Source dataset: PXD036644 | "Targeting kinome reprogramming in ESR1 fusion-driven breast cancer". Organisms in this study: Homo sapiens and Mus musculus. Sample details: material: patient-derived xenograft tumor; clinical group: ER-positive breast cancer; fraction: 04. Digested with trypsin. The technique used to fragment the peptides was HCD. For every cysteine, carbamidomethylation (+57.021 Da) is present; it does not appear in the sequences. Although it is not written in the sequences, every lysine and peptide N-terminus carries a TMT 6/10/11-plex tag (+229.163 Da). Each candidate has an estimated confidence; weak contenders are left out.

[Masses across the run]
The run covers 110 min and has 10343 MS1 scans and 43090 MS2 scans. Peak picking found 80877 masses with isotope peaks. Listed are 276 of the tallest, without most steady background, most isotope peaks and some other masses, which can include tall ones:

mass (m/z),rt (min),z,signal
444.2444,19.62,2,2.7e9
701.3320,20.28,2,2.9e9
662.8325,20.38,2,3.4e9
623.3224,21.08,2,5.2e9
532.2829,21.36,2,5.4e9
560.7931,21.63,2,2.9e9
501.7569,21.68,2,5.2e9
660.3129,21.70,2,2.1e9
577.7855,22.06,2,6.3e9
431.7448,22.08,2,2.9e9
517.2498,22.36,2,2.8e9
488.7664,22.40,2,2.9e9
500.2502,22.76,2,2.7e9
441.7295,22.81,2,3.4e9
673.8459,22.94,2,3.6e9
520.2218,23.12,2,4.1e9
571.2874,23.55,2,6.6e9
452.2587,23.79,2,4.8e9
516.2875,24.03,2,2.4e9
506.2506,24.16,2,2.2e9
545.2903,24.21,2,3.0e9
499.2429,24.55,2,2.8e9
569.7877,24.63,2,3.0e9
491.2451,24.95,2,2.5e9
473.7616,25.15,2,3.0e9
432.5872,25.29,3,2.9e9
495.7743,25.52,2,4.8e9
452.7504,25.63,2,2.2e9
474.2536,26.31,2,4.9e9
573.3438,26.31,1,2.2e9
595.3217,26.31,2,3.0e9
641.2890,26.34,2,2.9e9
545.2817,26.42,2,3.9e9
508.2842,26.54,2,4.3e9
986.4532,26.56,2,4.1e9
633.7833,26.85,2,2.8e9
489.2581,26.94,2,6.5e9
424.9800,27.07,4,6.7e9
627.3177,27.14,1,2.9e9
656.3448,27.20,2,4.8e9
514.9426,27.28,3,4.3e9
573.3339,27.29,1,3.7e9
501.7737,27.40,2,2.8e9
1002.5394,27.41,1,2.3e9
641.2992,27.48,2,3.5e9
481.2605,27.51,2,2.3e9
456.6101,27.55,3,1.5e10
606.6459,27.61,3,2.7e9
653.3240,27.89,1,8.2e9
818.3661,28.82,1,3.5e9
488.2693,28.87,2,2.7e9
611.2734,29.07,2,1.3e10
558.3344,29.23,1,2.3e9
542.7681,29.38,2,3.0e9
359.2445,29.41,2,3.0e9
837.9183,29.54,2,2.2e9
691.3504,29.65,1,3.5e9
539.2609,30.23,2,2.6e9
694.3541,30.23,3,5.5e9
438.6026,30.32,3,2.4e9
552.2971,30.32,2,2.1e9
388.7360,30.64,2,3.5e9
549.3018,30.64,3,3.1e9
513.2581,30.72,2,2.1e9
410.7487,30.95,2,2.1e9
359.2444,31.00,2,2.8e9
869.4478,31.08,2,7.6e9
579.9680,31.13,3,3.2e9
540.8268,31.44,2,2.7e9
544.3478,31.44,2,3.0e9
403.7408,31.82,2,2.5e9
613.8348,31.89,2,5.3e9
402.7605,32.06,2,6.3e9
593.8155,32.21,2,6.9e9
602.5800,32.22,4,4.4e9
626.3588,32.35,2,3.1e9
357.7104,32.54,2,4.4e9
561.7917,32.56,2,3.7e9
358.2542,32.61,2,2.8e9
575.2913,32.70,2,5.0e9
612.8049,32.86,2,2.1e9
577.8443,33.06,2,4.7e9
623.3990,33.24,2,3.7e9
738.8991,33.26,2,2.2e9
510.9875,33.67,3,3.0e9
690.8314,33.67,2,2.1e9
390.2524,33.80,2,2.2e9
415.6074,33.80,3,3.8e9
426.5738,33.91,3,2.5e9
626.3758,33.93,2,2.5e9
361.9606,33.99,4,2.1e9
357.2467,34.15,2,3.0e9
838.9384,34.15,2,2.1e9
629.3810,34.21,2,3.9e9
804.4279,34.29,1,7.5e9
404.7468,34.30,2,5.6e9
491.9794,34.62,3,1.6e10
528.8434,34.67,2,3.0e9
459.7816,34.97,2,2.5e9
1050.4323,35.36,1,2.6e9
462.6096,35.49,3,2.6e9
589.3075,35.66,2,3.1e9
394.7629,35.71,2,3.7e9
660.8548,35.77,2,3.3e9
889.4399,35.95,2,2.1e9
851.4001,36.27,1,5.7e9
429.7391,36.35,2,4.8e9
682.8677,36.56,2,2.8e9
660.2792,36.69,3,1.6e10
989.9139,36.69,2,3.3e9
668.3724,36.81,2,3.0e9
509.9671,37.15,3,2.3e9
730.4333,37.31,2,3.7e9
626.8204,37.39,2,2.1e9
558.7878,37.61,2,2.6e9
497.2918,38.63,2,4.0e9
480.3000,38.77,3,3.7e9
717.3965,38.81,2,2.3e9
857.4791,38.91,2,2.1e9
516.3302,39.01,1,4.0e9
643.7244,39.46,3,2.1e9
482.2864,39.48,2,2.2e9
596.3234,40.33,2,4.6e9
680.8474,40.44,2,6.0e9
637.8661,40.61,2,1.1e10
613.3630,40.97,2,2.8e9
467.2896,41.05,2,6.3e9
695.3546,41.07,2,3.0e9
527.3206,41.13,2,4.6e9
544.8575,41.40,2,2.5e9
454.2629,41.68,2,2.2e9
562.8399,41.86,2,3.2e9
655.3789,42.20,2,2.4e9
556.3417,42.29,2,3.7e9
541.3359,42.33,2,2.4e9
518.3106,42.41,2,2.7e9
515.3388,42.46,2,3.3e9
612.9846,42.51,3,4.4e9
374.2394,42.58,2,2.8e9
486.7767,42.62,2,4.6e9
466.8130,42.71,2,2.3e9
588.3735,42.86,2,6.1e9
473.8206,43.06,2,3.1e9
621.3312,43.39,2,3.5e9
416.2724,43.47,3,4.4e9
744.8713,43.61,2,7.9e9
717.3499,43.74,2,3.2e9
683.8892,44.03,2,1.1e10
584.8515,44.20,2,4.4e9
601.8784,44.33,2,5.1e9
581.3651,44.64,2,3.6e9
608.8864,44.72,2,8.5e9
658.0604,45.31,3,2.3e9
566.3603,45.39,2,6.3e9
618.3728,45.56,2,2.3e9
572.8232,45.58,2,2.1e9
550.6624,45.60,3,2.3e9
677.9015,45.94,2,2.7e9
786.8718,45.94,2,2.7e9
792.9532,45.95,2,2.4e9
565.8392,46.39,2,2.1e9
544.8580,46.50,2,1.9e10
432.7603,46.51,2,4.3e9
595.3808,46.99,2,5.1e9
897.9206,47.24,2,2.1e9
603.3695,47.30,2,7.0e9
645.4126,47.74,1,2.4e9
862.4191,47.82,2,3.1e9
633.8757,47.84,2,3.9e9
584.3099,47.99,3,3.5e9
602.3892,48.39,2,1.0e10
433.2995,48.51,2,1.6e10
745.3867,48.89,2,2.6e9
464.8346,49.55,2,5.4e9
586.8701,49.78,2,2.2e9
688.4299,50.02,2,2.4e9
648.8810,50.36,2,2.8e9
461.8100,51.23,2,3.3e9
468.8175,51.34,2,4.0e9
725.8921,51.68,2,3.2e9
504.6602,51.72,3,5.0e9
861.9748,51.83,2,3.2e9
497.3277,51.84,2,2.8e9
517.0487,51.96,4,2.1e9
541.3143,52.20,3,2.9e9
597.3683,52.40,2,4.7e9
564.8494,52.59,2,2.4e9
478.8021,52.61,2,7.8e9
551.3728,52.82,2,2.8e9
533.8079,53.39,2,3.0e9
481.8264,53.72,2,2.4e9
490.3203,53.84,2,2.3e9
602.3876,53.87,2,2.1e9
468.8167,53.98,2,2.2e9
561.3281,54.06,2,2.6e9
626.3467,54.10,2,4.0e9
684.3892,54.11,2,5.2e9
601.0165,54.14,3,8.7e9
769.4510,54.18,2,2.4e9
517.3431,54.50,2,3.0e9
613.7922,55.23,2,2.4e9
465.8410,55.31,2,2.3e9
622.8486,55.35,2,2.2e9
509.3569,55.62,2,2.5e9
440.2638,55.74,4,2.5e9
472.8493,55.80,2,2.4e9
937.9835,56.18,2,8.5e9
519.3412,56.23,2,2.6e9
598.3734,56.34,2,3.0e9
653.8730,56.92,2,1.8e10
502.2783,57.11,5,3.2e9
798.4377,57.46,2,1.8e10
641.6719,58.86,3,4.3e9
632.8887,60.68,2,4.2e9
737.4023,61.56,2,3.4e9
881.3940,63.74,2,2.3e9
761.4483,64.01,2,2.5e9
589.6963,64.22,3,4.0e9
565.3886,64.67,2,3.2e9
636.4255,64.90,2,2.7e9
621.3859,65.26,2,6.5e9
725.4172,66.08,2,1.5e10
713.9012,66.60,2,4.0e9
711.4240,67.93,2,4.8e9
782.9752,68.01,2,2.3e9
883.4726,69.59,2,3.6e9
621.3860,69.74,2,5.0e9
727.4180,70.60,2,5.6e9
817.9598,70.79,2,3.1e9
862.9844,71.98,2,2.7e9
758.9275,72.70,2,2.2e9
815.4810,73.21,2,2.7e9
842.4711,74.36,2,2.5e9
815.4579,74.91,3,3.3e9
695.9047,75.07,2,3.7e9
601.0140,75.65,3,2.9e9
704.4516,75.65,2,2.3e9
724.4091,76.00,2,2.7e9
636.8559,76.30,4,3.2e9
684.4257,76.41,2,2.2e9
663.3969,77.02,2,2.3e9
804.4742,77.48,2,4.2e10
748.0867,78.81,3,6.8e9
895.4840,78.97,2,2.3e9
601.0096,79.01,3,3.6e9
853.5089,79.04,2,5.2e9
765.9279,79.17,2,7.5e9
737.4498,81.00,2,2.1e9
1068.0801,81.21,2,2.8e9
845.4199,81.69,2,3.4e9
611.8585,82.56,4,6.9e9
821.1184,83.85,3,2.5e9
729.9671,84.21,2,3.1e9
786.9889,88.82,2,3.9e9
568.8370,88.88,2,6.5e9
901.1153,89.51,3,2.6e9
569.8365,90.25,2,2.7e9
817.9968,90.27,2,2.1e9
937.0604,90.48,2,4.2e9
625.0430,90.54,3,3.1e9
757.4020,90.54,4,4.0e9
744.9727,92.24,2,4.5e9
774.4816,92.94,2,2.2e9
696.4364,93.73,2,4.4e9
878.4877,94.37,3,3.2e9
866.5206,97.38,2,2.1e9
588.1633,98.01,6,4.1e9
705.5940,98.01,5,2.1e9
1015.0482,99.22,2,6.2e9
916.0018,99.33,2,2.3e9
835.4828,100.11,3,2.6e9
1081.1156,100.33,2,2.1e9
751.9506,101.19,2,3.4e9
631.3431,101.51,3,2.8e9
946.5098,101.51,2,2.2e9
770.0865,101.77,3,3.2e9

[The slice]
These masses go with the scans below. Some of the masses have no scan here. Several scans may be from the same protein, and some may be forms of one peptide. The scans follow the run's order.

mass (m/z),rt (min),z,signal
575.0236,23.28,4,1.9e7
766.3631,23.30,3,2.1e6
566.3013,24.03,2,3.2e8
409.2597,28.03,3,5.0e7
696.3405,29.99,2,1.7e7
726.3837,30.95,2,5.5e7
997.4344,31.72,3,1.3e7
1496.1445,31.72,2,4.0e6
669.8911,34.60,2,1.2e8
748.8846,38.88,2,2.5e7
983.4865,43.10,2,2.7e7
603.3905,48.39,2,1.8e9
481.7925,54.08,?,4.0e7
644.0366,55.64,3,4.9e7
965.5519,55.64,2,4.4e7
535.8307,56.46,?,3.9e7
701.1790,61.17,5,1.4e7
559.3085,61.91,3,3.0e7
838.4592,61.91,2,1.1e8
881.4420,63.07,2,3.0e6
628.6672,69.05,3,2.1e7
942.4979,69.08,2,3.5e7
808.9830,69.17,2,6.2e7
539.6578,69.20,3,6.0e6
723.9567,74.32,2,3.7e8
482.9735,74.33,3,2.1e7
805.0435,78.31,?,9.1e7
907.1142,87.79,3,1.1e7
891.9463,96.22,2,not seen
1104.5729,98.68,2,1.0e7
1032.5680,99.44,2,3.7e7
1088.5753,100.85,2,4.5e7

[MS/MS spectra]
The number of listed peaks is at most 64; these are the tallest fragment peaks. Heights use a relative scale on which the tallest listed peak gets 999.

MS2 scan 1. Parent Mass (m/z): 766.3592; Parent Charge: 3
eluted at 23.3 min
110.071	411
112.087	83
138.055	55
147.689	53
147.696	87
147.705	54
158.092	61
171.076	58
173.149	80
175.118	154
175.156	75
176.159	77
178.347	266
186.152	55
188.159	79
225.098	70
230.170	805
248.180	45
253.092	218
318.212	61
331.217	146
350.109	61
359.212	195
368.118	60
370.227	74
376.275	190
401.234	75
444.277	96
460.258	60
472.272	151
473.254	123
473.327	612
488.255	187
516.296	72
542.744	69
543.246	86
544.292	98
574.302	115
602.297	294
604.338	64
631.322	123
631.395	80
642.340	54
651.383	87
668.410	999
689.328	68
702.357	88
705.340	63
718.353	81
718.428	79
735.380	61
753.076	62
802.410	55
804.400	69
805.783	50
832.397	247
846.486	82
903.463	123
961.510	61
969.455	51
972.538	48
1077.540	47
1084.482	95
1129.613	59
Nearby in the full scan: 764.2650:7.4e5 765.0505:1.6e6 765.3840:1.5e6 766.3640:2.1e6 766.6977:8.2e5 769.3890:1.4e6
Leading candidate: ENASSNHDHDDGASGTPK
Certainty: confident
Lower-ranked matches: -
Source protein: Inhibitor of growth protein 1 (ING1, Q9UK53, Homo sapiens)
Assignments:
- y1, 376.28
- y2, 473.33
- y4, 631.40
- y5, 718.43
- y7, 846.49
- y8, 961.51
- b1, 359.21
- b2, 473.25
- b3, 544.29
- b4, 631.32
- b5, 718.35
- b6, 832.40
- b7, 969.46
- b8, 1084.48
- b8^2, 542.74
- a1, 331.22
- a3, 516.30
- a6, 804.40
- internal DHD, 368.12
- imm. H, 110.07
- intact tag, 230.17
- b8^2+i, 543.25

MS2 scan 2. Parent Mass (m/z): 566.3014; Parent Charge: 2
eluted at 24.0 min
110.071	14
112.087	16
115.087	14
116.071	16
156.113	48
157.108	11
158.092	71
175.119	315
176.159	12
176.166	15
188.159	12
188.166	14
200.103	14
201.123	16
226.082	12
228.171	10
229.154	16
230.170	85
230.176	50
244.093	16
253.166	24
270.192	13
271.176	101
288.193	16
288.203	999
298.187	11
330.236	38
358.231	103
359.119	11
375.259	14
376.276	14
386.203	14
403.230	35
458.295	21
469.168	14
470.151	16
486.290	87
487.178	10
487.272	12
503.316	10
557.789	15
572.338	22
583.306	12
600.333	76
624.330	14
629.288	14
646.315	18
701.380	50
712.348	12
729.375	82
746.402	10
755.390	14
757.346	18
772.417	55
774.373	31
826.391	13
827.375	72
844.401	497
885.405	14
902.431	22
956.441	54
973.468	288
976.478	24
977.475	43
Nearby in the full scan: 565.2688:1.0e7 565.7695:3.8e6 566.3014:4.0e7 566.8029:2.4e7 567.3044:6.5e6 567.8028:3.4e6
Leading candidate: QQNEDLR
Certainty: confident
Lower-ranked matches: -
Source protein: Alpha-(1,6)-fucosyltransferase (FUT8, Q9BYC5, Homo sapiens)
Assignments:
- y1, 175.12
- y2, 288.20
- y3, 403.23
- y5, 646.32
- y6, 774.37
- b1, 358.23
- b2, 486.29
- b3, 600.33
- b4, 729.38
- b5, 844.40
- y1-H2O, 157.11
- y1-NH3, 158.09
- y2-H2O, 270.19
- y2-NH3, 271.18
- y3-NH3, 386.20
- y5-NH3, 629.29
- y6-NH3, 757.35
- b3-NH3, 583.31
- b4-NH3, 712.35
- b5-H2O, 826.39
- b5-NH3, 827.38
- a1, 330.24
- a2, 458.30
- a3, 572.34
- a4, 701.38
- p-NH3^2, 557.79
- internal NE-H2O, 226.08
- internal NE, 244.09
- internal NED, 359.12
- internal QNED, 487.18
- imm. R-NH3, 112.09
- intact tag, 230.17

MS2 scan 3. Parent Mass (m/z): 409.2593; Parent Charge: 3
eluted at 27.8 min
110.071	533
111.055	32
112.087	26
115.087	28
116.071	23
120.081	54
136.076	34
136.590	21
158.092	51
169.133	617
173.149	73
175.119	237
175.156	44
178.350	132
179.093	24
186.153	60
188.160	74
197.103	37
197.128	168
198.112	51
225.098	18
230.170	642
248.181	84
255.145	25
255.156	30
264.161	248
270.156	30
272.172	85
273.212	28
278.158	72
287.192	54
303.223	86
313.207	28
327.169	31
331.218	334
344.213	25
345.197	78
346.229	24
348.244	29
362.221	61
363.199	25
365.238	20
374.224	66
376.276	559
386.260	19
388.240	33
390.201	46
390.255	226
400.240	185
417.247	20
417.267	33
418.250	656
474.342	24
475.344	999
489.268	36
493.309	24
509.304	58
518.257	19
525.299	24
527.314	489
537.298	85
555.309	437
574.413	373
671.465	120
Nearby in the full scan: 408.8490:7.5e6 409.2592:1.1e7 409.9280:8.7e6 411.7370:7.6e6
Leading candidate: TSHPVVK
Certainty: confident
Lower-ranked matches: -
Source protein: Integrator complex subunit 6 (INTS6, Q9UL03, Homo sapiens)
Assignments:
- y1, 376.28
- y2, 475.34
- y3, 574.41
- y4, 671.47
- b1, 331.22
- b2, 418.25
- b3, 555.31
- b3^2, 278.16
- b2-H2O, 400.24
- b3-H2O, 537.30
- a1, 303.22
- a2, 390.26
- a3, 527.31
- internal PV-CO, 169.13
- internal SH-CO, 197.10
- internal PV, 197.13
- internal SH, 225.10
- imm. H, 110.07
- intact tag, 230.17

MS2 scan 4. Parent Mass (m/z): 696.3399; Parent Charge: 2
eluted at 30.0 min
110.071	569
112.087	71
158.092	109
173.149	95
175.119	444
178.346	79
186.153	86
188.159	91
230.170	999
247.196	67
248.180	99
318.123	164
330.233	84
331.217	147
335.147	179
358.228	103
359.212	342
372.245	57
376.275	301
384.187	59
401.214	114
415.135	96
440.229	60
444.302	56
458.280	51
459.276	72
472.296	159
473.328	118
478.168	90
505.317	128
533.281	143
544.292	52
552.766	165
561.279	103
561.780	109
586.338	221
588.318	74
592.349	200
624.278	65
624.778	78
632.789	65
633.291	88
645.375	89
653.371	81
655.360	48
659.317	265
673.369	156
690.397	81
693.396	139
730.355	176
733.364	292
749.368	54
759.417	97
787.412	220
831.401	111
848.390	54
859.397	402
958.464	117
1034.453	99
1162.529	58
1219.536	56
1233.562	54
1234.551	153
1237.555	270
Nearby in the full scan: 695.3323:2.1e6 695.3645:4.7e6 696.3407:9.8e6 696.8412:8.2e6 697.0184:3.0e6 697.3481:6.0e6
Leading candidate: QGEDAEVVCR
Certainty: confident
Lower-ranked matches: -
Source protein: Neural cell adhesion molecule 2 (NCAM2, O15394, Homo sapiens)
Assignments:
- y1, 175.12
- y2, 335.15
- y4, 533.28
- y6, 733.36
- y7, 848.39
- y9, 1034.45
- b1, 358.23
- b3, 544.29
- b4, 659.32
- b5, 730.36
- b6, 859.40
- b7, 958.46
- y1-NH3, 158.09
- y2-NH3, 318.12
- a1, 330.23
- a6, 831.40
- imm. R-NH3, 112.09
- intact tag, 230.17

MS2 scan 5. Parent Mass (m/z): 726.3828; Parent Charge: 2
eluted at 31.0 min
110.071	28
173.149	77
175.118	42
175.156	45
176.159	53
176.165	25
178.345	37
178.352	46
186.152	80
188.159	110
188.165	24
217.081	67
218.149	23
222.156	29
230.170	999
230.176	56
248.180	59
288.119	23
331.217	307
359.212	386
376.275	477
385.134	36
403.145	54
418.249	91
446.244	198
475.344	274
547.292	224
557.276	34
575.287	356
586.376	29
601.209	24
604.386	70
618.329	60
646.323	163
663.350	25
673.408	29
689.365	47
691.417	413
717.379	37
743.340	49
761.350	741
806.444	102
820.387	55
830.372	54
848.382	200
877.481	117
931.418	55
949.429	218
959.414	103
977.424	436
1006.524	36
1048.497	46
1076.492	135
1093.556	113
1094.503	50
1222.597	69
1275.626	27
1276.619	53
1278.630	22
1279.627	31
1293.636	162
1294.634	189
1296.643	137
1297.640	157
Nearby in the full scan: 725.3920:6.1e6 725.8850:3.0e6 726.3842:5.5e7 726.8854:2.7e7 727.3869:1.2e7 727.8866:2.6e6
Leading candidate: ESEADSEVK
Certainty: confident
Lower-ranked matches: -
Source protein: Threonine--tRNA ligase 2, cytoplasmic (TARS3, A2RTX5, Homo sapiens)
Assignments:
- y1, 376.28
- y2, 475.34
- y3, 604.39
- y4, 691.42
- y5, 806.44
- y6, 877.48
- y7, 1006.52
- y8, 1093.56
- b1, 359.21
- b2, 446.24
- b3, 575.29
- b4, 646.32
- b5, 761.35
- b6, 848.38
- b7, 977.42
- b8, 1076.49
- y3-H2O, 586.38
- y4-H2O, 673.41
- b3-H2O, 557.28
- b5-H2O, 743.34
- b6-H2O, 830.37
- b7-H2O, 959.41
- a1, 331.22
- a2, 418.25
- a4, 618.33
- a6, 820.39
- a7, 949.43
- a8, 1048.50
- p-H2O^2, 717.38
- internal SE, 217.08
- internal SEA, 288.12
- internal SEAD, 403.15
- intact tag, 230.17

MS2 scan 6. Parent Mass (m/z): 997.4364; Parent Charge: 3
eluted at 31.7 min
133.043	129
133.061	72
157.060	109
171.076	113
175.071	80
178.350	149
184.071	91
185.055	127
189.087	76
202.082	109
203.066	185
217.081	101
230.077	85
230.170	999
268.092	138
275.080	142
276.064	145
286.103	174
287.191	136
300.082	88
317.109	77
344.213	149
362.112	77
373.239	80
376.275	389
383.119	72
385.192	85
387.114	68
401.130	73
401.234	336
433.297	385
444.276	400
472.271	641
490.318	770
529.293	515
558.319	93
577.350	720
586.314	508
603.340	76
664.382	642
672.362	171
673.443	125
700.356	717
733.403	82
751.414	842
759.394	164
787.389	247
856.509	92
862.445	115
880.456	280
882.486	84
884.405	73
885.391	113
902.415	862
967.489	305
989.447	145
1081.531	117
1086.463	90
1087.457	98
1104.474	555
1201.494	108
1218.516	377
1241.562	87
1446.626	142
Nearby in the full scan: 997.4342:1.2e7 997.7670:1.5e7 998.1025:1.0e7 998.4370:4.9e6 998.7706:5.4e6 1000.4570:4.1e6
Leading candidate: GGGAGGNSDSDNLDSTDCNSESSSGGK
Certainty: tentative
Lower-ranked matches: GGGAGGNSDSDNIDSTDCNSESSSGGK (tentative)
Source protein: Ankyrin repeat and KH domain-containing protein 1 (ANKHD1, Q8IWZ3, Homo sapiens)
Assignments for the first candidate:
- y1, 376.28
- y2, 433.30
- y3, 490.32
- y4, 577.35
- y5, 664.38
- y6, 751.41
- y7, 880.46
- y8, 967.49
- y9, 1081.53
- y10, 1241.56
- b1, 287.19
- b2, 344.21
- b3, 401.23
- b4, 472.27
- b5, 529.29
- b6, 586.31
- b7, 700.36
- b8, 787.39
- b9, 902.42
- b10, 989.45
- b11, 1104.47
- b12, 1218.52
- b14, 1446.63
- y6-H2O, 733.40
- y7-H2O, 862.45
- b9-H2O, 884.41
- b9-NH3, 885.39
- b11-H2O, 1086.46
- b11-NH3, 1087.46
- b12-NH3, 1201.49
- a3, 373.24
- a4, 444.28
- a6, 558.32
- a7, 672.36
- a8, 759.39
- internal SS-H2O, 157.06
- internal ST-H2O, 171.08
- internal SS, 175.07
- internal NS-H2O, 184.07
- internal SD-H2O, 185.06
- internal ST, 189.09
- internal NS, 202.08
- internal SD, 203.07
- internal TD, 217.08
- internal DN, 230.08
- internal CN, 275.08
- internal DC, 276.06
- internal NSD, 317.11
- internal CNS, 362.11
- imm. C(cam), 133.04
- intact tag, 230.17

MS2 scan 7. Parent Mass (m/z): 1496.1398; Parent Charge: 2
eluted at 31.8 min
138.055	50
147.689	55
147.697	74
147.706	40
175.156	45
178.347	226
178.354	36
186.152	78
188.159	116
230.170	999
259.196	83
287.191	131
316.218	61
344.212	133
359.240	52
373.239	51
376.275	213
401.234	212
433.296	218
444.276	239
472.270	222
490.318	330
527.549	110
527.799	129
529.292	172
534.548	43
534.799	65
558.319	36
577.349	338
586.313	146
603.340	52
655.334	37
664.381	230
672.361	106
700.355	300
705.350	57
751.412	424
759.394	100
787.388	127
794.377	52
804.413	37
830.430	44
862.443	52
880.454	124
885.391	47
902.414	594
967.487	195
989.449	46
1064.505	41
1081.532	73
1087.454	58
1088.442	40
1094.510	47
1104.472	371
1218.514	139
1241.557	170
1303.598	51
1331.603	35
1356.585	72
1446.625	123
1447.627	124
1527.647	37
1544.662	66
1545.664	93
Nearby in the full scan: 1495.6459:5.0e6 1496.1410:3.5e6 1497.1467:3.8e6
Leading candidate: GGGAGGNSDSDNIDSTDCNSESSSGGK picked at isotope +1
Certainty: leaning
Lower-ranked matches: GGGAGGNSDSDNLDSTDCNSESSSGGK picked at isotope +1 (doubtful)
Source protein: Ankyrin repeat and KH domain-containing protein 1 (ANKHD1, Q8IWZ3, Homo sapiens)
Assignments for the first candidate:
- y1, 376.28
- y2, 433.30
- y3, 490.32
- y4, 577.35
- y5, 664.38
- y6, 751.41
- y7, 880.45
- y8, 967.49
- y9, 1081.53
- y10, 1241.56
- y11, 1356.59
- y13, 1544.66
- b1, 287.19
- b2, 344.21
- b3, 401.23
- b4, 472.27
- b5, 529.29
- b6, 586.31
- b7, 700.36
- b8, 787.39
- b9, 902.41
- b10, 989.45
- b11, 1104.47
- b12, 1218.51
- b13, 1331.60
- b14, 1446.63
- y7-H2O, 862.44
- y9-NH3, 1064.51
- y13-NH3, 1527.65
- b9-NH3, 885.39
- b11-NH3, 1087.45
- a1, 259.20
- a2, 316.22
- a3, 373.24
- a4, 444.28
- a6, 558.32
- a7, 672.36
- a8, 759.39
- a13, 1303.60
- intact tag, 230.17
- b14+i, 1447.63
- y13+i, 1545.66

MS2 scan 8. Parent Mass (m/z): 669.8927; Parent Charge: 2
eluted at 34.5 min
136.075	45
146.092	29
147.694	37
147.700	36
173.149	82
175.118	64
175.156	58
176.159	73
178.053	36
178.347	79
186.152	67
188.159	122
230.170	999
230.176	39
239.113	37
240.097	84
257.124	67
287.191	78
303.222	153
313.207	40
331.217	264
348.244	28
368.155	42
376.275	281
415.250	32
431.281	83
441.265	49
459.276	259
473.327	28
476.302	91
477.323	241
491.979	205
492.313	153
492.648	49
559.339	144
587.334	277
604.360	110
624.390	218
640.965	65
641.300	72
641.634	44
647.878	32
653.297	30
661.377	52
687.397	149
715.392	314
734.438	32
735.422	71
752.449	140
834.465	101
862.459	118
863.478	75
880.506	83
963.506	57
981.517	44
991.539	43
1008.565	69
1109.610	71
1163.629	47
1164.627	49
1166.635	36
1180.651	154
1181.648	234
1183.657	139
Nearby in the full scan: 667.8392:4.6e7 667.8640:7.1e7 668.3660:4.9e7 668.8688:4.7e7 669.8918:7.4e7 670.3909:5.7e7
Leading candidate: TQQQFTK
Certainty: confident
Lower-ranked matches: -
Source protein: Ankyrin repeat and KH domain-containing protein 1 (ANKHD1, Q8IWZ3, Homo sapiens)
Assignments:
- y1, 376.28
- y2, 477.32
- y3, 624.39
- y4, 752.45
- y5, 880.51
- y6, 1008.57
- b1, 331.22
- b2, 459.28
- b3, 587.33
- b4, 715.39
- b5, 862.46
- b6, 963.51
- y4-H2O, 734.44
- y4-NH3, 735.42
- y5-NH3, 863.48
- y6-NH3, 991.54
- b2-H2O, 441.27
- a1, 303.22
- a2, 431.28
- a3, 559.34
- a4, 687.40
- a5, 834.47
- p-NH3^2, 661.38
- internal QQ, 257.12
- intact tag, 230.17

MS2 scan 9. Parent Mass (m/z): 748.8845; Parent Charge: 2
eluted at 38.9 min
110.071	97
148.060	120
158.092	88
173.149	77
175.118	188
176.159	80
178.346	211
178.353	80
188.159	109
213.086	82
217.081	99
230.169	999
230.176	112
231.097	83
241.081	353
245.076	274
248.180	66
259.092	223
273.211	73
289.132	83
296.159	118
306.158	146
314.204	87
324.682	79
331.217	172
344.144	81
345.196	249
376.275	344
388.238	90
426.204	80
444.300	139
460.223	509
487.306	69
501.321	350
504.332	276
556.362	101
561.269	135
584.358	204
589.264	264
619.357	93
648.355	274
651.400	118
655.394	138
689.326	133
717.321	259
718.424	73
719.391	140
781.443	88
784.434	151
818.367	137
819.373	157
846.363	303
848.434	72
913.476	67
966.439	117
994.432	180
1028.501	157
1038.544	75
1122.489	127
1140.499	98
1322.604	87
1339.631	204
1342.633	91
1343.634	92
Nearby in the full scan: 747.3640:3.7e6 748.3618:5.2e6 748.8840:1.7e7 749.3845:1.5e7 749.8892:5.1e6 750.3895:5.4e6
Leading candidate: DDEQEFQK
Certainty: confident
Lower-ranked matches: -
Source protein: Guanylate-binding protein 3 (Gbp3, Q61107, Mus musculus)
Assignments:
- y1, 376.28
- y2, 504.33
- y3, 651.40
- b1, 345.20
- b2, 460.22
- b3, 589.26
- b4, 717.32
- b5, 846.36
- y2-NH3, 487.31
- a3, 561.27
- a4, 689.33
- a5, 818.37
- intact tag, 230.17

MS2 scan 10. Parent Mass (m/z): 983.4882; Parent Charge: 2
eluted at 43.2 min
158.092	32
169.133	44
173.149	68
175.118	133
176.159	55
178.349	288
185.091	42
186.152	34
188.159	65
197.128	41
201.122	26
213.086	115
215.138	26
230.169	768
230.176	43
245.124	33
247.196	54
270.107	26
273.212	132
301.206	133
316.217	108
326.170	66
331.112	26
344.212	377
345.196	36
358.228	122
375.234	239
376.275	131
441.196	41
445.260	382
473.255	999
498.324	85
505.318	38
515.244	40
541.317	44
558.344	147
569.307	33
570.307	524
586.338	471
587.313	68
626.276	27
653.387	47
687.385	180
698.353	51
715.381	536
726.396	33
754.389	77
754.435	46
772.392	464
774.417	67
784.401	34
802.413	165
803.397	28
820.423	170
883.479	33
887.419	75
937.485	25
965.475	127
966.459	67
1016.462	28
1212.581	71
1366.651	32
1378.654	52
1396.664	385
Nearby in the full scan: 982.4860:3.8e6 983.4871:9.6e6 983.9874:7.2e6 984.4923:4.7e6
Leading candidate: AGPDPSPVEDGQPDISR
Certainty: confident
Lower-ranked matches: -
Source protein: Integrator complex subunit 6 (INTS6, Q9UL03, Homo sapiens)
Assignments:
- y1, 175.12
- y3, 375.23
- y5, 587.31
- y7, 772.39
- y8, 887.42
- y9, 1016.46
- y11, 1212.58
- y13, 1396.66
- b1, 301.21
- b2, 358.23
- b4, 570.31
- b6, 754.39
- y1-NH3, 158.09
- y2-NH3, 245.12
- y5-H2O, 569.31
- y13-H2O, 1378.65
- a1, 273.21
- a6, 726.40
- internal GPD, 270.11
- internal PVE, 326.17
- internal PVED, 441.20
- internal PVEDGQ, 626.28
- intact tag, 230.17

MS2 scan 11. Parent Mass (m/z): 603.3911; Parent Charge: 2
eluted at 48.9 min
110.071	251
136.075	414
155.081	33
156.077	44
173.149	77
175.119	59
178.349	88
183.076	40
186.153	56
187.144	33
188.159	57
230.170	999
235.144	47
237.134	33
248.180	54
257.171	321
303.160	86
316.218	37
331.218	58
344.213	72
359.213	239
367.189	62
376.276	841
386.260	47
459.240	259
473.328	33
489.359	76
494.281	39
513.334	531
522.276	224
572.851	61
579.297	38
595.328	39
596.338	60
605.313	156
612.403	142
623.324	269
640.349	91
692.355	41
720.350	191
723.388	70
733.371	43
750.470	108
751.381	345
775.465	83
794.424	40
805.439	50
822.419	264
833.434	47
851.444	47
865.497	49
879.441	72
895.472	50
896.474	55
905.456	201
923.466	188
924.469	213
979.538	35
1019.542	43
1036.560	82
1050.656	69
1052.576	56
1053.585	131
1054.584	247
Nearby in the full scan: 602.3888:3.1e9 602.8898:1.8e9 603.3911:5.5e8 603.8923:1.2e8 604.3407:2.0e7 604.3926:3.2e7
Leading candidate: unknown

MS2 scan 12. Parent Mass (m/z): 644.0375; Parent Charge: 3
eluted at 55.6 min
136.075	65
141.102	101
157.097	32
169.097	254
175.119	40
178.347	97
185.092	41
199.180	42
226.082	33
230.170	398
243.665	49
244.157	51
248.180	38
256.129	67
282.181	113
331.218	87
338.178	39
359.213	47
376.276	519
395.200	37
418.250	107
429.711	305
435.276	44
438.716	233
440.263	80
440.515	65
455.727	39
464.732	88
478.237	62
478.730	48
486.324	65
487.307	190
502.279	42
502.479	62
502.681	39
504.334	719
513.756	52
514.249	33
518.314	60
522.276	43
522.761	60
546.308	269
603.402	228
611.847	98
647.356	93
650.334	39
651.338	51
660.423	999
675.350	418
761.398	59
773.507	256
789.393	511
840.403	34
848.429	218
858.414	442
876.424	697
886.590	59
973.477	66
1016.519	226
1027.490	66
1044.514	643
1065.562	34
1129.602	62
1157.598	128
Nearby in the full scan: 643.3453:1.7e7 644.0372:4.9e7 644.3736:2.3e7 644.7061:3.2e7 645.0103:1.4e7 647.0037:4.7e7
Leading candidate: TSQENSPALLGVQK
Certainty: confident
Lower-ranked matches: -
Source protein: Ankyrin repeat and KH domain-containing protein 1 (ANKHD1, Q8IWZ3, Homo sapiens)
Assignments:
- y1, 376.28
- y2, 504.33
- y3, 603.40
- y4, 660.42
- y5, 773.51
- y6, 886.59
- b1, 331.22
- b2, 418.25
- b3, 546.31
- b4, 675.35
- b5, 789.39
- b6, 876.42
- b7, 973.48
- b8, 1044.51
- b9, 1157.60
- y2-H2O, 486.32
- y2-NH3, 487.31
- y2-NH3^2, 244.16
- b6-H2O, 858.41
- b8-NH3, 1027.49
- a3, 518.31
- a4, 647.36
- a5, 761.40
- a6, 848.43
- a8, 1016.52
- a9, 1129.60
- internal PA-CO, 141.10
- internal GV, 157.10
- internal PA, 169.10
- internal SP, 185.09
- internal SPA, 256.13
- internal PAL, 282.18
- intact tag, 230.17

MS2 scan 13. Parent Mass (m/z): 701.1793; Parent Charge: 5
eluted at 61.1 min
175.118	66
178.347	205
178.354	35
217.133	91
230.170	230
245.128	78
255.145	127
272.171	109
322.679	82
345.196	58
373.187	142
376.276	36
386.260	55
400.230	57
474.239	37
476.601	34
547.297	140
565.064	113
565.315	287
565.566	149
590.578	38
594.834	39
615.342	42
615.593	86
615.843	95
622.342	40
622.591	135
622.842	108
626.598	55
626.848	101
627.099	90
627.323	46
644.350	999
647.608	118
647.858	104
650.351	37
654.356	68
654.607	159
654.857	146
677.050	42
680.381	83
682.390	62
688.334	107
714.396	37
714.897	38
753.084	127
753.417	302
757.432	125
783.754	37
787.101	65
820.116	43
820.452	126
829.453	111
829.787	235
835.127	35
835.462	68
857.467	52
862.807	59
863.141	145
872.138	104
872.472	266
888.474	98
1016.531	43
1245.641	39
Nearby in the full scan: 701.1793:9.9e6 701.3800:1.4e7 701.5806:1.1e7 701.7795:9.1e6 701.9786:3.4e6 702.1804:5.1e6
Leading candidate: DEVDRKPEYPKPDTQQMIPFQPR
Certainty: confident
Lower-ranked matches: -
Source protein: Cleavage stimulation factor subunit 3 (CSTF3, Q12996, Homo sapiens)
Assignments:
- y1, 175.12
- y2, 272.17
- y3, 400.23
- y4, 547.30
- y5, 644.35
- y5^2, 322.68
- y6, 757.43
- y7, 888.47
- y8, 1016.53
- y10, 1245.64
- b1, 345.20
- b2, 474.24
- b4, 688.33
- b8^2, 714.40
- b8^3, 476.60
- b11^3, 682.39
- b13^3, 753.08
- b15^3, 829.45
- b16^3, 872.14
- y2-NH3, 255.15
- y5-NH3, 627.32
- internal QMI, 373.19
- intact tag, 230.17
- b8^2+i, 714.90
- b13^3+i, 753.42
- b15^3+i, 829.79
- b16^3+i, 872.47

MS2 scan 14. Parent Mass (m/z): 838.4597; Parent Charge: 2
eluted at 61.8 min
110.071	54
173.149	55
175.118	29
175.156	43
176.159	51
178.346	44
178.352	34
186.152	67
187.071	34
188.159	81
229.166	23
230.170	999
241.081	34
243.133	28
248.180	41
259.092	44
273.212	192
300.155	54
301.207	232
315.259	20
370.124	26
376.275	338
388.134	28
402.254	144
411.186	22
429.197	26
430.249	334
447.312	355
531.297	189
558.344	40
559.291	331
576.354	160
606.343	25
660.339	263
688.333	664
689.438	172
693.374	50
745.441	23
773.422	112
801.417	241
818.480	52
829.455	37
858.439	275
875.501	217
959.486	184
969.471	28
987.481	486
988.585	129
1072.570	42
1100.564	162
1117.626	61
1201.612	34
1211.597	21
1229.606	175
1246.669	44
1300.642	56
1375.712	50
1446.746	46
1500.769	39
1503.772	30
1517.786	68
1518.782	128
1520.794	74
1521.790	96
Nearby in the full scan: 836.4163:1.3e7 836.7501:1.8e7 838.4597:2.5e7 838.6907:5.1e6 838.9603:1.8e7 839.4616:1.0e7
Leading candidate: AEEELGELEAK
Certainty: confident
Lower-ranked matches: -
Source protein: Structural maintenance of chromosomes protein 3 (SMC3, Q9UQE7, Homo sapiens)
Assignments:
- y1, 376.28
- y2, 447.31
- y3, 576.35
- y4, 689.44
- y5, 818.48
- y6, 875.50
- y7, 988.59
- y8, 1117.63
- y9, 1246.67
- y10, 1375.71
- b1, 301.21
- b2, 430.25
- b3, 559.29
- b4, 688.33
- b5, 801.42
- b6, 858.44
- b7, 987.48
- b8, 1100.56
- b9, 1229.61
- b10, 1300.64
- y3-H2O, 558.34
- b7-H2O, 969.47
- b9-H2O, 1211.60
- a1, 273.21
- a2, 402.25
- a3, 531.30
- a4, 660.34
- a5, 773.42
- a7, 959.49
- a8, 1072.57
- a9, 1201.61
- p-H2O^2, 829.46
- internal GE, 187.07
- internal EE-H2O, 241.08
- internal EL, 243.13
- internal EE, 259.09
- internal ELG, 300.16
- internal EEE-H2O, 370.12
- internal EEE, 388.13
- internal EELG, 429.20
- intact tag, 230.17

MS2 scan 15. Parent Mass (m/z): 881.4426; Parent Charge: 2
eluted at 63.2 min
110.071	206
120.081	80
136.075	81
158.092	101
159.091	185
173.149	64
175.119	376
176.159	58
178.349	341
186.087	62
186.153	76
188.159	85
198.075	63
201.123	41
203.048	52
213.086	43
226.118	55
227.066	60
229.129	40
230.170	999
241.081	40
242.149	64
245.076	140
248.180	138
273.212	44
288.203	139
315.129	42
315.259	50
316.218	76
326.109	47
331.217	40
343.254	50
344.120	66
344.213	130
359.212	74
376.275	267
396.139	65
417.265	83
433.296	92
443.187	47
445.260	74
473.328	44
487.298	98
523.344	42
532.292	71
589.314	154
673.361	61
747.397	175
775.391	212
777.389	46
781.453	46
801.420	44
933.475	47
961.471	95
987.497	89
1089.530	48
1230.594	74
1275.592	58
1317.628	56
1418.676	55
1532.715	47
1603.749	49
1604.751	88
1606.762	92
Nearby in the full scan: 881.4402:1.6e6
Leading candidate: NTSGWWQGELQAR
Certainty: confident
Lower-ranked matches: -
Source protein: Intersectin-2 (ITSN2, Q9NZM3, Homo sapiens)
Assignments:
- y1, 175.12
- y4, 487.30
- y6, 673.36
- y7, 801.42
- y8, 987.50
- y10, 1230.59
- y11, 1317.63
- y12, 1418.68
- b1, 344.21
- b2, 445.26
- b3, 532.29
- b4, 589.31
- b5, 775.39
- b6, 961.47
- b7, 1089.53
- b9, 1275.59
- y1-NH3, 158.09
- y2-NH3, 229.13
- a1, 316.22
- a2, 417.27
- a5, 747.40
- a6, 933.48
- internal QGE, 315.13
- imm. W, 159.09
- intact tag, 230.17

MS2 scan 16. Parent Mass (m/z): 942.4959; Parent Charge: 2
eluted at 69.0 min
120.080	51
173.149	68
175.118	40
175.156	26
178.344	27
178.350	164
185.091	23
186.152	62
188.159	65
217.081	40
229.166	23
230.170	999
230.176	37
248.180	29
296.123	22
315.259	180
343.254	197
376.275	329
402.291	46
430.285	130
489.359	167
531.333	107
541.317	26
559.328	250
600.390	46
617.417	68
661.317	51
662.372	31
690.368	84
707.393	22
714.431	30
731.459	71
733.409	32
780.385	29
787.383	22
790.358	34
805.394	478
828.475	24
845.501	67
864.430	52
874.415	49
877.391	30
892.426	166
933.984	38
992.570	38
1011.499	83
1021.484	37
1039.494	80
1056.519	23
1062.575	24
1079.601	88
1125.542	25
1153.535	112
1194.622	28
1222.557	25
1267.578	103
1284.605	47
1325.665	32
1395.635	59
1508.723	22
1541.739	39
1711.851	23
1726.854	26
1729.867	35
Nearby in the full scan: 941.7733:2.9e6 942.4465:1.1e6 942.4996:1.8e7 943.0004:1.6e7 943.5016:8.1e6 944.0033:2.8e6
Leading candidate: LSEMDSFNNQLK
Certainty: confident
Lower-ranked matches: -
Source protein: Intersectin-2 (ITSN2, Q9NZM3, Homo sapiens)
Assignments:
- y1, 376.28
- y2, 489.36
- y3, 617.42
- y4, 731.46
- y5, 845.50
- y6, 992.57
- y7, 1079.60
- y8, 1194.62
- y9, 1325.67
- y11, 1541.74
- b1, 343.25
- b2, 430.29
- b3, 559.33
- b4, 690.37
- b5, 805.39
- b6, 892.43
- b7, 1039.49
- b8, 1153.54
- b9, 1267.58
- b10, 1395.64
- b11, 1508.72
- y3-NH3, 600.39
- y4-NH3, 714.43
- y5-NH3, 828.48
- y7-NH3, 1062.58
- b3-H2O, 541.32
- b5-H2O, 787.38
- b6-H2O, 874.42
- b7-H2O, 1021.48
- a1, 315.26
- a2, 402.29
- a3, 531.33
- a4, 662.37
- a6, 864.43
- a7, 1011.50
- a8, 1125.54
- p-NH3^2, 933.98
- internal SE, 217.08
- imm. F, 120.08
- intact tag, 230.17
Apparently also in the isolation window: VGCDESPSPSEQQVAQDTEEVFR, charge 3, m/z 941.77; its peaks: y1 175.12, b4 661.32, y6 780.39, b5 790.36, b6 877.39

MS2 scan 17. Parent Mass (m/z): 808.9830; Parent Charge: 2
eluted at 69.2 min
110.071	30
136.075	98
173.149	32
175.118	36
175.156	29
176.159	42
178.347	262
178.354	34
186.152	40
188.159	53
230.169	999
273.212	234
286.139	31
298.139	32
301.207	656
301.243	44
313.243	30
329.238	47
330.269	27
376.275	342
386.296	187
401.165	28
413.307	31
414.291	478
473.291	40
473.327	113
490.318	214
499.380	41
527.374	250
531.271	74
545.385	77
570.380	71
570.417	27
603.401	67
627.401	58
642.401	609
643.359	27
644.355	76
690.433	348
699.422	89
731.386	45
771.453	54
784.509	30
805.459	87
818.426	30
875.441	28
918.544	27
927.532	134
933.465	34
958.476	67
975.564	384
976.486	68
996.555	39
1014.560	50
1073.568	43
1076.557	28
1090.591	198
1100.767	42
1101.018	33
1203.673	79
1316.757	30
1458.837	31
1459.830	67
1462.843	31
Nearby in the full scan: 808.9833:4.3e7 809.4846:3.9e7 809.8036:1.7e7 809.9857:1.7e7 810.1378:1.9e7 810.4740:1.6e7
Leading candidate: AILN[+0.9840]GIDSINK
Certainty: confident
Lower-ranked matches: -
Source protein: Structural maintenance of chromosomes protein 3 (SMC3, Q9UQE7, Homo sapiens)
Assignments:
- y1, 376.28
- y2, 490.32
- y3, 603.40
- y4, 690.43
- y5, 805.46
- y6, 918.54
- y7, 975.56
- y8, 1090.59
- y9, 1203.67
- y10, 1316.76
- b1, 301.21
- b2, 414.29
- b3, 527.37
- b4, 642.40
- b5, 699.42
- b7, 927.53
- b8, 1014.56
- y2-NH3, 473.29
- y8-NH3, 1073.57
- b8-H2O, 996.56
- a1, 273.21
- a2, 386.30
- a3, 499.38
- internal LN[+0.9840]G, 286.14
- internal N[+0.9840]GID, 401.17
- intact tag, 230.17

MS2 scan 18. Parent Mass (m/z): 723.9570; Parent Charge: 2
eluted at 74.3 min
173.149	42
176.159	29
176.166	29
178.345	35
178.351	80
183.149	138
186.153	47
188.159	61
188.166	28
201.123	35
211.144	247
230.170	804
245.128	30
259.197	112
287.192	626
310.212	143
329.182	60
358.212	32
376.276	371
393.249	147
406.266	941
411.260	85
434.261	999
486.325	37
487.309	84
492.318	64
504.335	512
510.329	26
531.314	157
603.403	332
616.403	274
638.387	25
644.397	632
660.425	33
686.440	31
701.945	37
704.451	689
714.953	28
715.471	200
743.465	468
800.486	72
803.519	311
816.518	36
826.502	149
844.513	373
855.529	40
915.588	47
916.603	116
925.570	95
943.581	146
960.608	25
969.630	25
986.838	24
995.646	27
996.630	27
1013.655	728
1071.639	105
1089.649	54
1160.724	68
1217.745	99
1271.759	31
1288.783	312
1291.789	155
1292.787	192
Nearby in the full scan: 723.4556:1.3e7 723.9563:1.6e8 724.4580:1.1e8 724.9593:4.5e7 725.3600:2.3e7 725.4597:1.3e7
Leading candidate: GFPLVTVQK
Certainty: confident
Lower-ranked matches: -
Source protein: Leucyl-cystinyl aminopeptidase (LNPEP, Q9UIQ6, Homo sapiens)
Assignments:
- y1, 376.28
- y2, 504.34
- y3, 603.40
- y4, 704.45
- y5, 803.52
- y6, 916.60
- y7, 1013.66
- y8, 1160.72
- b1, 287.19
- b2, 434.26
- b3, 531.31
- b4, 644.40
- b5, 743.47
- b6, 844.51
- b7, 943.58
- b8, 1071.64
- y2-H2O, 486.33
- y2-NH3, 487.31
- y4-H2O, 686.44
- y7-H2O, 995.65
- y7-NH3, 996.63
- b6-H2O, 826.50
- b7-H2O, 925.57
- a1, 259.20
- a2, 406.27
- a4, 616.40
- a5, 715.47
- a6, 816.52
- a7, 915.59
- p-H2O^2, 714.95
- internal PL-CO, 183.15
- internal VT, 201.12
- internal PL, 211.14
- internal FP, 245.13
- internal PLV, 310.21
- internal TVQ, 329.18
- internal FPL, 358.21
- internal PLVT, 411.26
- internal PLVTV, 510.33
- internal PLVTVQ, 638.39
- intact tag, 230.17

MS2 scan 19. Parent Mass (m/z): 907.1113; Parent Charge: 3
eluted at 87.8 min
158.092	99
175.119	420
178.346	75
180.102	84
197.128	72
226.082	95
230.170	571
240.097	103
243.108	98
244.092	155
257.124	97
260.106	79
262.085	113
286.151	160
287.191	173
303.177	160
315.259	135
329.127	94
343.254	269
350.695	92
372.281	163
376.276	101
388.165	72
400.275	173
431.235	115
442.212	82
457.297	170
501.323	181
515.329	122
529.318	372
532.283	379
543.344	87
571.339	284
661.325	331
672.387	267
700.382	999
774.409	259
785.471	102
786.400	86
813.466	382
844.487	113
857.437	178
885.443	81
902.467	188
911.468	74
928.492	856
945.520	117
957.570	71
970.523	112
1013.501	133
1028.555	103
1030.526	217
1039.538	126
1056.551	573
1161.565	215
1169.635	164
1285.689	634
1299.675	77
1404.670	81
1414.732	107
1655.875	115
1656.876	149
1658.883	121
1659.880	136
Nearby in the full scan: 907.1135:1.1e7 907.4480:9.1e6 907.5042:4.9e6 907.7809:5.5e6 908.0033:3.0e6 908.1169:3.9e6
Leading candidate: INNEIDQLM[+15.9949]NQMQQIETQQR
Certainty: fairly confident
Lower-ranked matches: -
Source protein: Structural maintenance of chromosomes protein 3 (SMC3, Q9UQE7, Homo sapiens)
Assignments:
- y1, 175.12
- y2, 303.18
- y3, 431.24
- y4, 532.28
- y5, 661.33
- y6, 774.41
- y7, 902.47
- y8, 1030.53
- y9, 1161.57
- b1, 343.25
- b2, 457.30
- b3, 571.34
- b4, 700.38
- b5, 813.47
- b6, 928.49
- b7, 1056.55
- b8, 1169.64
- y1-NH3, 158.09
- y2-NH3, 286.15
- y7-NH3, 885.44
- y8-NH3, 1013.50
- b6-NH3, 911.47
- a1, 315.26
- a3, 543.34
- a4, 672.39
- a5, 785.47
- a7, 1028.56
- internal NE-H2O, 226.08
- internal NQ, 243.11
- internal NE, 244.09
- internal QQ, 257.12
- internal QM, 260.11
- internal M[+15.9949]N, 262.09
- internal QMQ, 388.17
- intact tag, 230.17

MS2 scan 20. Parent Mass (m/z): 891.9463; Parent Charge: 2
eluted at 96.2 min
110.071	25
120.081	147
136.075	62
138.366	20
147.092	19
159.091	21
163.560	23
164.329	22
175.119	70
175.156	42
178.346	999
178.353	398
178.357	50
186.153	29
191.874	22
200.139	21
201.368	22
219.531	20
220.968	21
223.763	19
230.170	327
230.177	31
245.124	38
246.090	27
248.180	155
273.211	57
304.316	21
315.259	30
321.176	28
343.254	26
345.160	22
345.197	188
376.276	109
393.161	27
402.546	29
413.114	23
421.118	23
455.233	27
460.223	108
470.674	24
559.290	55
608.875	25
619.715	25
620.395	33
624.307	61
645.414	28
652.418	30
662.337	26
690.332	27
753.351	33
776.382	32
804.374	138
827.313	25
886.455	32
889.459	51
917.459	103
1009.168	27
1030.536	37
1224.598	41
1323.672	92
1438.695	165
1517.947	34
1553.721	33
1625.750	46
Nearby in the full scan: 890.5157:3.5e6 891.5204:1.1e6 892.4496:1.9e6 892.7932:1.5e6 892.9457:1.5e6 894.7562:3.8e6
Leading candidate: N[+0.9840]DVMNLLESAGFSR
Certainty: confident
Lower-ranked matches: -
Source protein: Structural maintenance of chromosomes protein 3 (SMC3, Q9UQE7, Homo sapiens)
Assignments:
- y1, 175.12
- y6, 624.31
- y7, 753.35
- y11, 1224.60
- y12, 1323.67
- y12^2, 662.34
- y13, 1438.70
- b1, 345.20
- b2, 460.22
- b3, 559.29
- b4, 690.33
- b5, 804.37
- b6, 917.46
- b7, 1030.54
- y2-NH3, 245.12
- a5, 776.38
- a6, 889.46
- internal VMN, 345.16
- imm. F, 120.08
- intact tag, 230.17

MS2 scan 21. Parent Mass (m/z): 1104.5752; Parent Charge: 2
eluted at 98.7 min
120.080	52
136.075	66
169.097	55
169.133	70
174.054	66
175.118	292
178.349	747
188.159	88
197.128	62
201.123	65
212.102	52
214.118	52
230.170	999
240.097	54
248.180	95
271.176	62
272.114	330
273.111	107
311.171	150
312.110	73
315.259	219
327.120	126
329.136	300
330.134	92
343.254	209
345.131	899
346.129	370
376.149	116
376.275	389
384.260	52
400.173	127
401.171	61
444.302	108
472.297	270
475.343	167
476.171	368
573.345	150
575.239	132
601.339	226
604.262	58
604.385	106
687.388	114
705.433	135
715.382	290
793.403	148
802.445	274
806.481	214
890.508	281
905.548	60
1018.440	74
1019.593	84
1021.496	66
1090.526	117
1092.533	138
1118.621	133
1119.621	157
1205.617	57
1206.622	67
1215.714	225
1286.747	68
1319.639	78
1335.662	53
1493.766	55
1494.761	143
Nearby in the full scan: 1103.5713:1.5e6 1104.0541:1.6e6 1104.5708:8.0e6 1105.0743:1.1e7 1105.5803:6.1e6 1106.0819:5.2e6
Leading candidate: LEENPYDLDAW[+31.9898]SILIR
Certainty: doubtful
Lower-ranked matches: -
Source protein: Cleavage stimulation factor subunit 3 (CSTF3, Q12996, Homo sapiens), if the peptide is right
Assignments:
- y1, 175.12
- y7, 890.51
- y9, 1118.62
- y12, 1493.77
- b1, 343.25
- b2, 472.30
- b3, 601.34
- b4, 715.38
- b7, 1090.53
- y2-NH3, 271.18
- y3-NH3, 384.26
- y6-NH3, 802.45
- a1, 315.26
- a2, 444.30
- a3, 573.35
- a4, 687.39
- internal PYD, 376.15
- internal PYDLD, 604.26
- imm. Y, 136.08
- intact tag, 230.17
- y9+i, 1119.62

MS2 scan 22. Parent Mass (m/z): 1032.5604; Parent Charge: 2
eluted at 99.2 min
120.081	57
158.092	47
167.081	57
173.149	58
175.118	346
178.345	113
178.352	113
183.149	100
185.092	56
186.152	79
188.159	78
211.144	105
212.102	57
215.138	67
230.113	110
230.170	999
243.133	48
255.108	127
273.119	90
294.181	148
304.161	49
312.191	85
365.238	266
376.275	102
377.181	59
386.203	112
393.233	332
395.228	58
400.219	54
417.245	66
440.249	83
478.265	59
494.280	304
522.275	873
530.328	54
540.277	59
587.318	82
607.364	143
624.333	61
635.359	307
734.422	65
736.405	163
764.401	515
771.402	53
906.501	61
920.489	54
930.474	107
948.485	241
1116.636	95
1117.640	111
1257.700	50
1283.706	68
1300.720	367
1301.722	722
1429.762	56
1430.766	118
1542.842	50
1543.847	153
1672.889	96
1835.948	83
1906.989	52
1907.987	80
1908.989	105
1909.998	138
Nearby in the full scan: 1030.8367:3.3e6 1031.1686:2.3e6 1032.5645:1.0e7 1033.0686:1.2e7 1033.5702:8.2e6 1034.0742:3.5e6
Leading candidate: YELEPSPLTQFILER
Certainty: confident
Lower-ranked matches: -
Source protein: Integrator complex subunit 6 (INTS6, Q9UL03, Homo sapiens)
Assignments:
- y1, 175.12
- y2, 304.16
- y3, 417.25
- y4, 530.33
- y7, 906.50
- y9, 1116.64
- y11, 1300.72
- y12, 1429.76
- y13, 1542.84
- b1, 393.23
- b2, 522.28
- b3, 635.36
- b4, 764.40
- b6, 948.49
- y1-NH3, 158.09
- y3-NH3, 400.22
- y11-NH3, 1283.71
- b6-H2O, 930.47
- a1, 365.24
- a2, 494.28
- a3, 607.36
- a4, 736.41
- a6, 920.49
- internal PS-H2O, 167.08
- internal PL-CO, 183.15
- internal PS, 185.09
- internal PL, 211.14
- internal TQ-H2O, 212.10
- internal LT, 215.14
- internal TQ, 230.11
- internal EL, 243.13
- internal PLT-H2O, 294.18
- internal PLT, 312.19
- internal TQF, 377.18
- internal PSPL, 395.23
- internal PLTQ, 440.25
- internal PLTQF, 587.32
- internal PSPLTQ, 624.33
- imm. F, 120.08
- intact tag, 230.17
- y9+i, 1117.64

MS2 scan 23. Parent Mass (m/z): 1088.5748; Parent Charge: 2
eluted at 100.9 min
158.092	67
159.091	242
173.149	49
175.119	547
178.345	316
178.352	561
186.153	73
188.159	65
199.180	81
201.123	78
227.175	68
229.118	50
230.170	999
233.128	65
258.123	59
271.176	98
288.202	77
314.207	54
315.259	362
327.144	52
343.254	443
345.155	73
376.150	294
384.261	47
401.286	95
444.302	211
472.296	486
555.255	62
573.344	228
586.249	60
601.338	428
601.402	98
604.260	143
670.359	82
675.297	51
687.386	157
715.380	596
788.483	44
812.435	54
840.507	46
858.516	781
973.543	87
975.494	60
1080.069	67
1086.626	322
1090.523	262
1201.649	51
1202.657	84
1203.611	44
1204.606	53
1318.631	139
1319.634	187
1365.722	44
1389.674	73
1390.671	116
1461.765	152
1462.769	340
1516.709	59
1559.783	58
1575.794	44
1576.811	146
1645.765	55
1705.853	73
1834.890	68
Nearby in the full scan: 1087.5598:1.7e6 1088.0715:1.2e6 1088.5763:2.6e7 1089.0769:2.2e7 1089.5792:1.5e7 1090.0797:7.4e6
Leading candidate: LEENPYDLDAWSILIR
Certainty: confident
Lower-ranked matches: -
Source protein: Cleavage stimulation factor subunit 3 (CSTF3, Q12996, Homo sapiens)
Assignments:
- y1, 175.12
- y2, 288.20
- y3, 401.29
- y5, 601.40
- y7, 858.52
- y8, 973.54
- y9, 1086.63
- y10, 1201.65
- y12, 1461.77
- b1, 343.25
- b2, 472.30
- b3, 601.34
- b4, 715.38
- b5, 812.44
- b6, 975.49
- b7, 1090.52
- b8, 1203.61
- b9, 1318.63
- b10, 1389.67
- y1-NH3, 158.09
- y2-NH3, 271.18
- y3-NH3, 384.26
- y7-H2O, 840.51
- b12-NH3, 1645.77
- a1, 315.26
- a2, 444.30
- a3, 573.34
- a4, 687.39
- p-NH3^2, 1080.07
- internal IL-CO, 199.18
- internal SI, 201.12
- internal IL, 227.18
- internal DL, 229.12
- internal AW, 258.12
- internal SIL, 314.21
- internal AWS-H2O, 327.14
- internal AWS, 345.16
- internal PYD, 376.15
- internal PYDLD, 604.26
- internal PYDLDA, 675.30
- imm. W, 159.09
- intact tag, 230.17
- b8+i, 1204.61
- b9+i, 1319.63
- b10+i, 1390.67

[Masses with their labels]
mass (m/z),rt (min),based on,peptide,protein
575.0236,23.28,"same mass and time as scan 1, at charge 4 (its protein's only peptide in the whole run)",ENASSNHDHDDGASGTPK,ING1 (rests on one peptide)
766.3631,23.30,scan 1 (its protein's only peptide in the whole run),ENASSNHDHDDGASGTPK,ING1 (rests on one peptide)
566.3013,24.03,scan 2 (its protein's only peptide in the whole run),QQNEDLR,FUT8 (rests on one peptide)
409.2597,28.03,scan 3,TSHPVVK,INTS6
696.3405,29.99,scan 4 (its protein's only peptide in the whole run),QGEDAEVVCR,NCAM2 (rests on one peptide)
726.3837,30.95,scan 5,ESEADSEVK,TARS3
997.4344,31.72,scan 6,GGGAGGNSDSDNLDSTDCNSESSSGGK (I or L uncertain),ANKHD1
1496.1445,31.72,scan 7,GGGAGGNSDSDNIDSTDCNSESSSGGK picked at isotope +1 (I or L uncertain),ANKHD1
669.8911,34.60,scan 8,TQQQFTK,ANKHD1
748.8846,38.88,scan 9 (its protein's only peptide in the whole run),DDEQEFQK,Gbp3 (rests on one peptide)
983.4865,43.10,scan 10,AGPDPSPVEDGQPDISR,INTS6
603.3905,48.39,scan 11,unknown,-
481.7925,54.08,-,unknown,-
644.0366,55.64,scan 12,TSQENSPALLGVQK,ANKHD1
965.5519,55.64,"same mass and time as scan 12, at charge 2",TSQENSPALLGVQK,ANKHD1
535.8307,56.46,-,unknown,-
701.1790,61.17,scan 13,DEVDRKPEYPKPDTQQMIPFQPR,CSTF3
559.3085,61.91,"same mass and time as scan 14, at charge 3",AEEELGELEAK,SMC3
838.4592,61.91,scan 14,AEEELGELEAK,SMC3
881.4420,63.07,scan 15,NTSGWWQGELQAR,ITSN2
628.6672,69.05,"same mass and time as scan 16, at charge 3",LSEMDSFNNQLK,ITSN2
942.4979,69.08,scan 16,LSEMDSFNNQLK,ITSN2
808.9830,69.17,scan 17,AILN[+0.9840]GIDSINK,SMC3
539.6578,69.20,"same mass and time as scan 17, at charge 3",AILN[+0.9840]GIDSINK,SMC3
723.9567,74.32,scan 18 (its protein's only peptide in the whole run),GFPLVTVQK,LNPEP (rests on one peptide)
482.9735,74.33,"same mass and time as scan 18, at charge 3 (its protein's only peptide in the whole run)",GFPLVTVQK,LNPEP (rests on one peptide)
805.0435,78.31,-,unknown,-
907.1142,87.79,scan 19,INNEIDQLM[+15.9949]NQMQQIETQQR,SMC3
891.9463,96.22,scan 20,N[+0.9840]DVMNLLESAGFSR,SMC3
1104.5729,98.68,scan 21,LEENPYDLDAW[+31.9898]SILIR (only a guess),"CSTF3, if the peptide is right"
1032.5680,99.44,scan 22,YELEPSPLTQFILER,INTS6
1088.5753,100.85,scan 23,LEENPYDLDAWSILIR,CSTF3

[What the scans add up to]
- Scans 3, 10 and 22: 3 peptides of Integrator complex subunit 6 (INTS6, Q9UL03, Homo sapiens). These scans cover residues 238-254, 302-308 and 327-341 of its 887 residues.
- Scans 6, 7, 8 and 12: 4 peptides of Ankyrin repeat and KH domain-containing protein 1 (ANKHD1, Q8IWZ3, Homo sapiens). These scans cover residues 735-748, 849-855 and 1584-1610 of its 2542 residues.
- Scans 13 and 23: 2 peptides of Cleavage stimulation factor subunit 3 (CSTF3, Q12996, Homo sapiens). These scans cover residues 25-40 and 573-595 of its 717 residues. Scan 21 may belong here too.
- Scans 14, 17, 19 and 20: 4 peptides of Structural maintenance of chromosomes protein 3 (SMC3, Q9UQE7, Homo sapiens). These scans cover residues 119-132, 504-514, 685-695 and 707-726 of its 1217 residues.
- Scans 15 and 16: 2 peptides of Intersectin-2 (ITSN2, Q9NZM3, Homo sapiens). These scans cover residues 610-621 and 1086-1098 of its 1697 residues.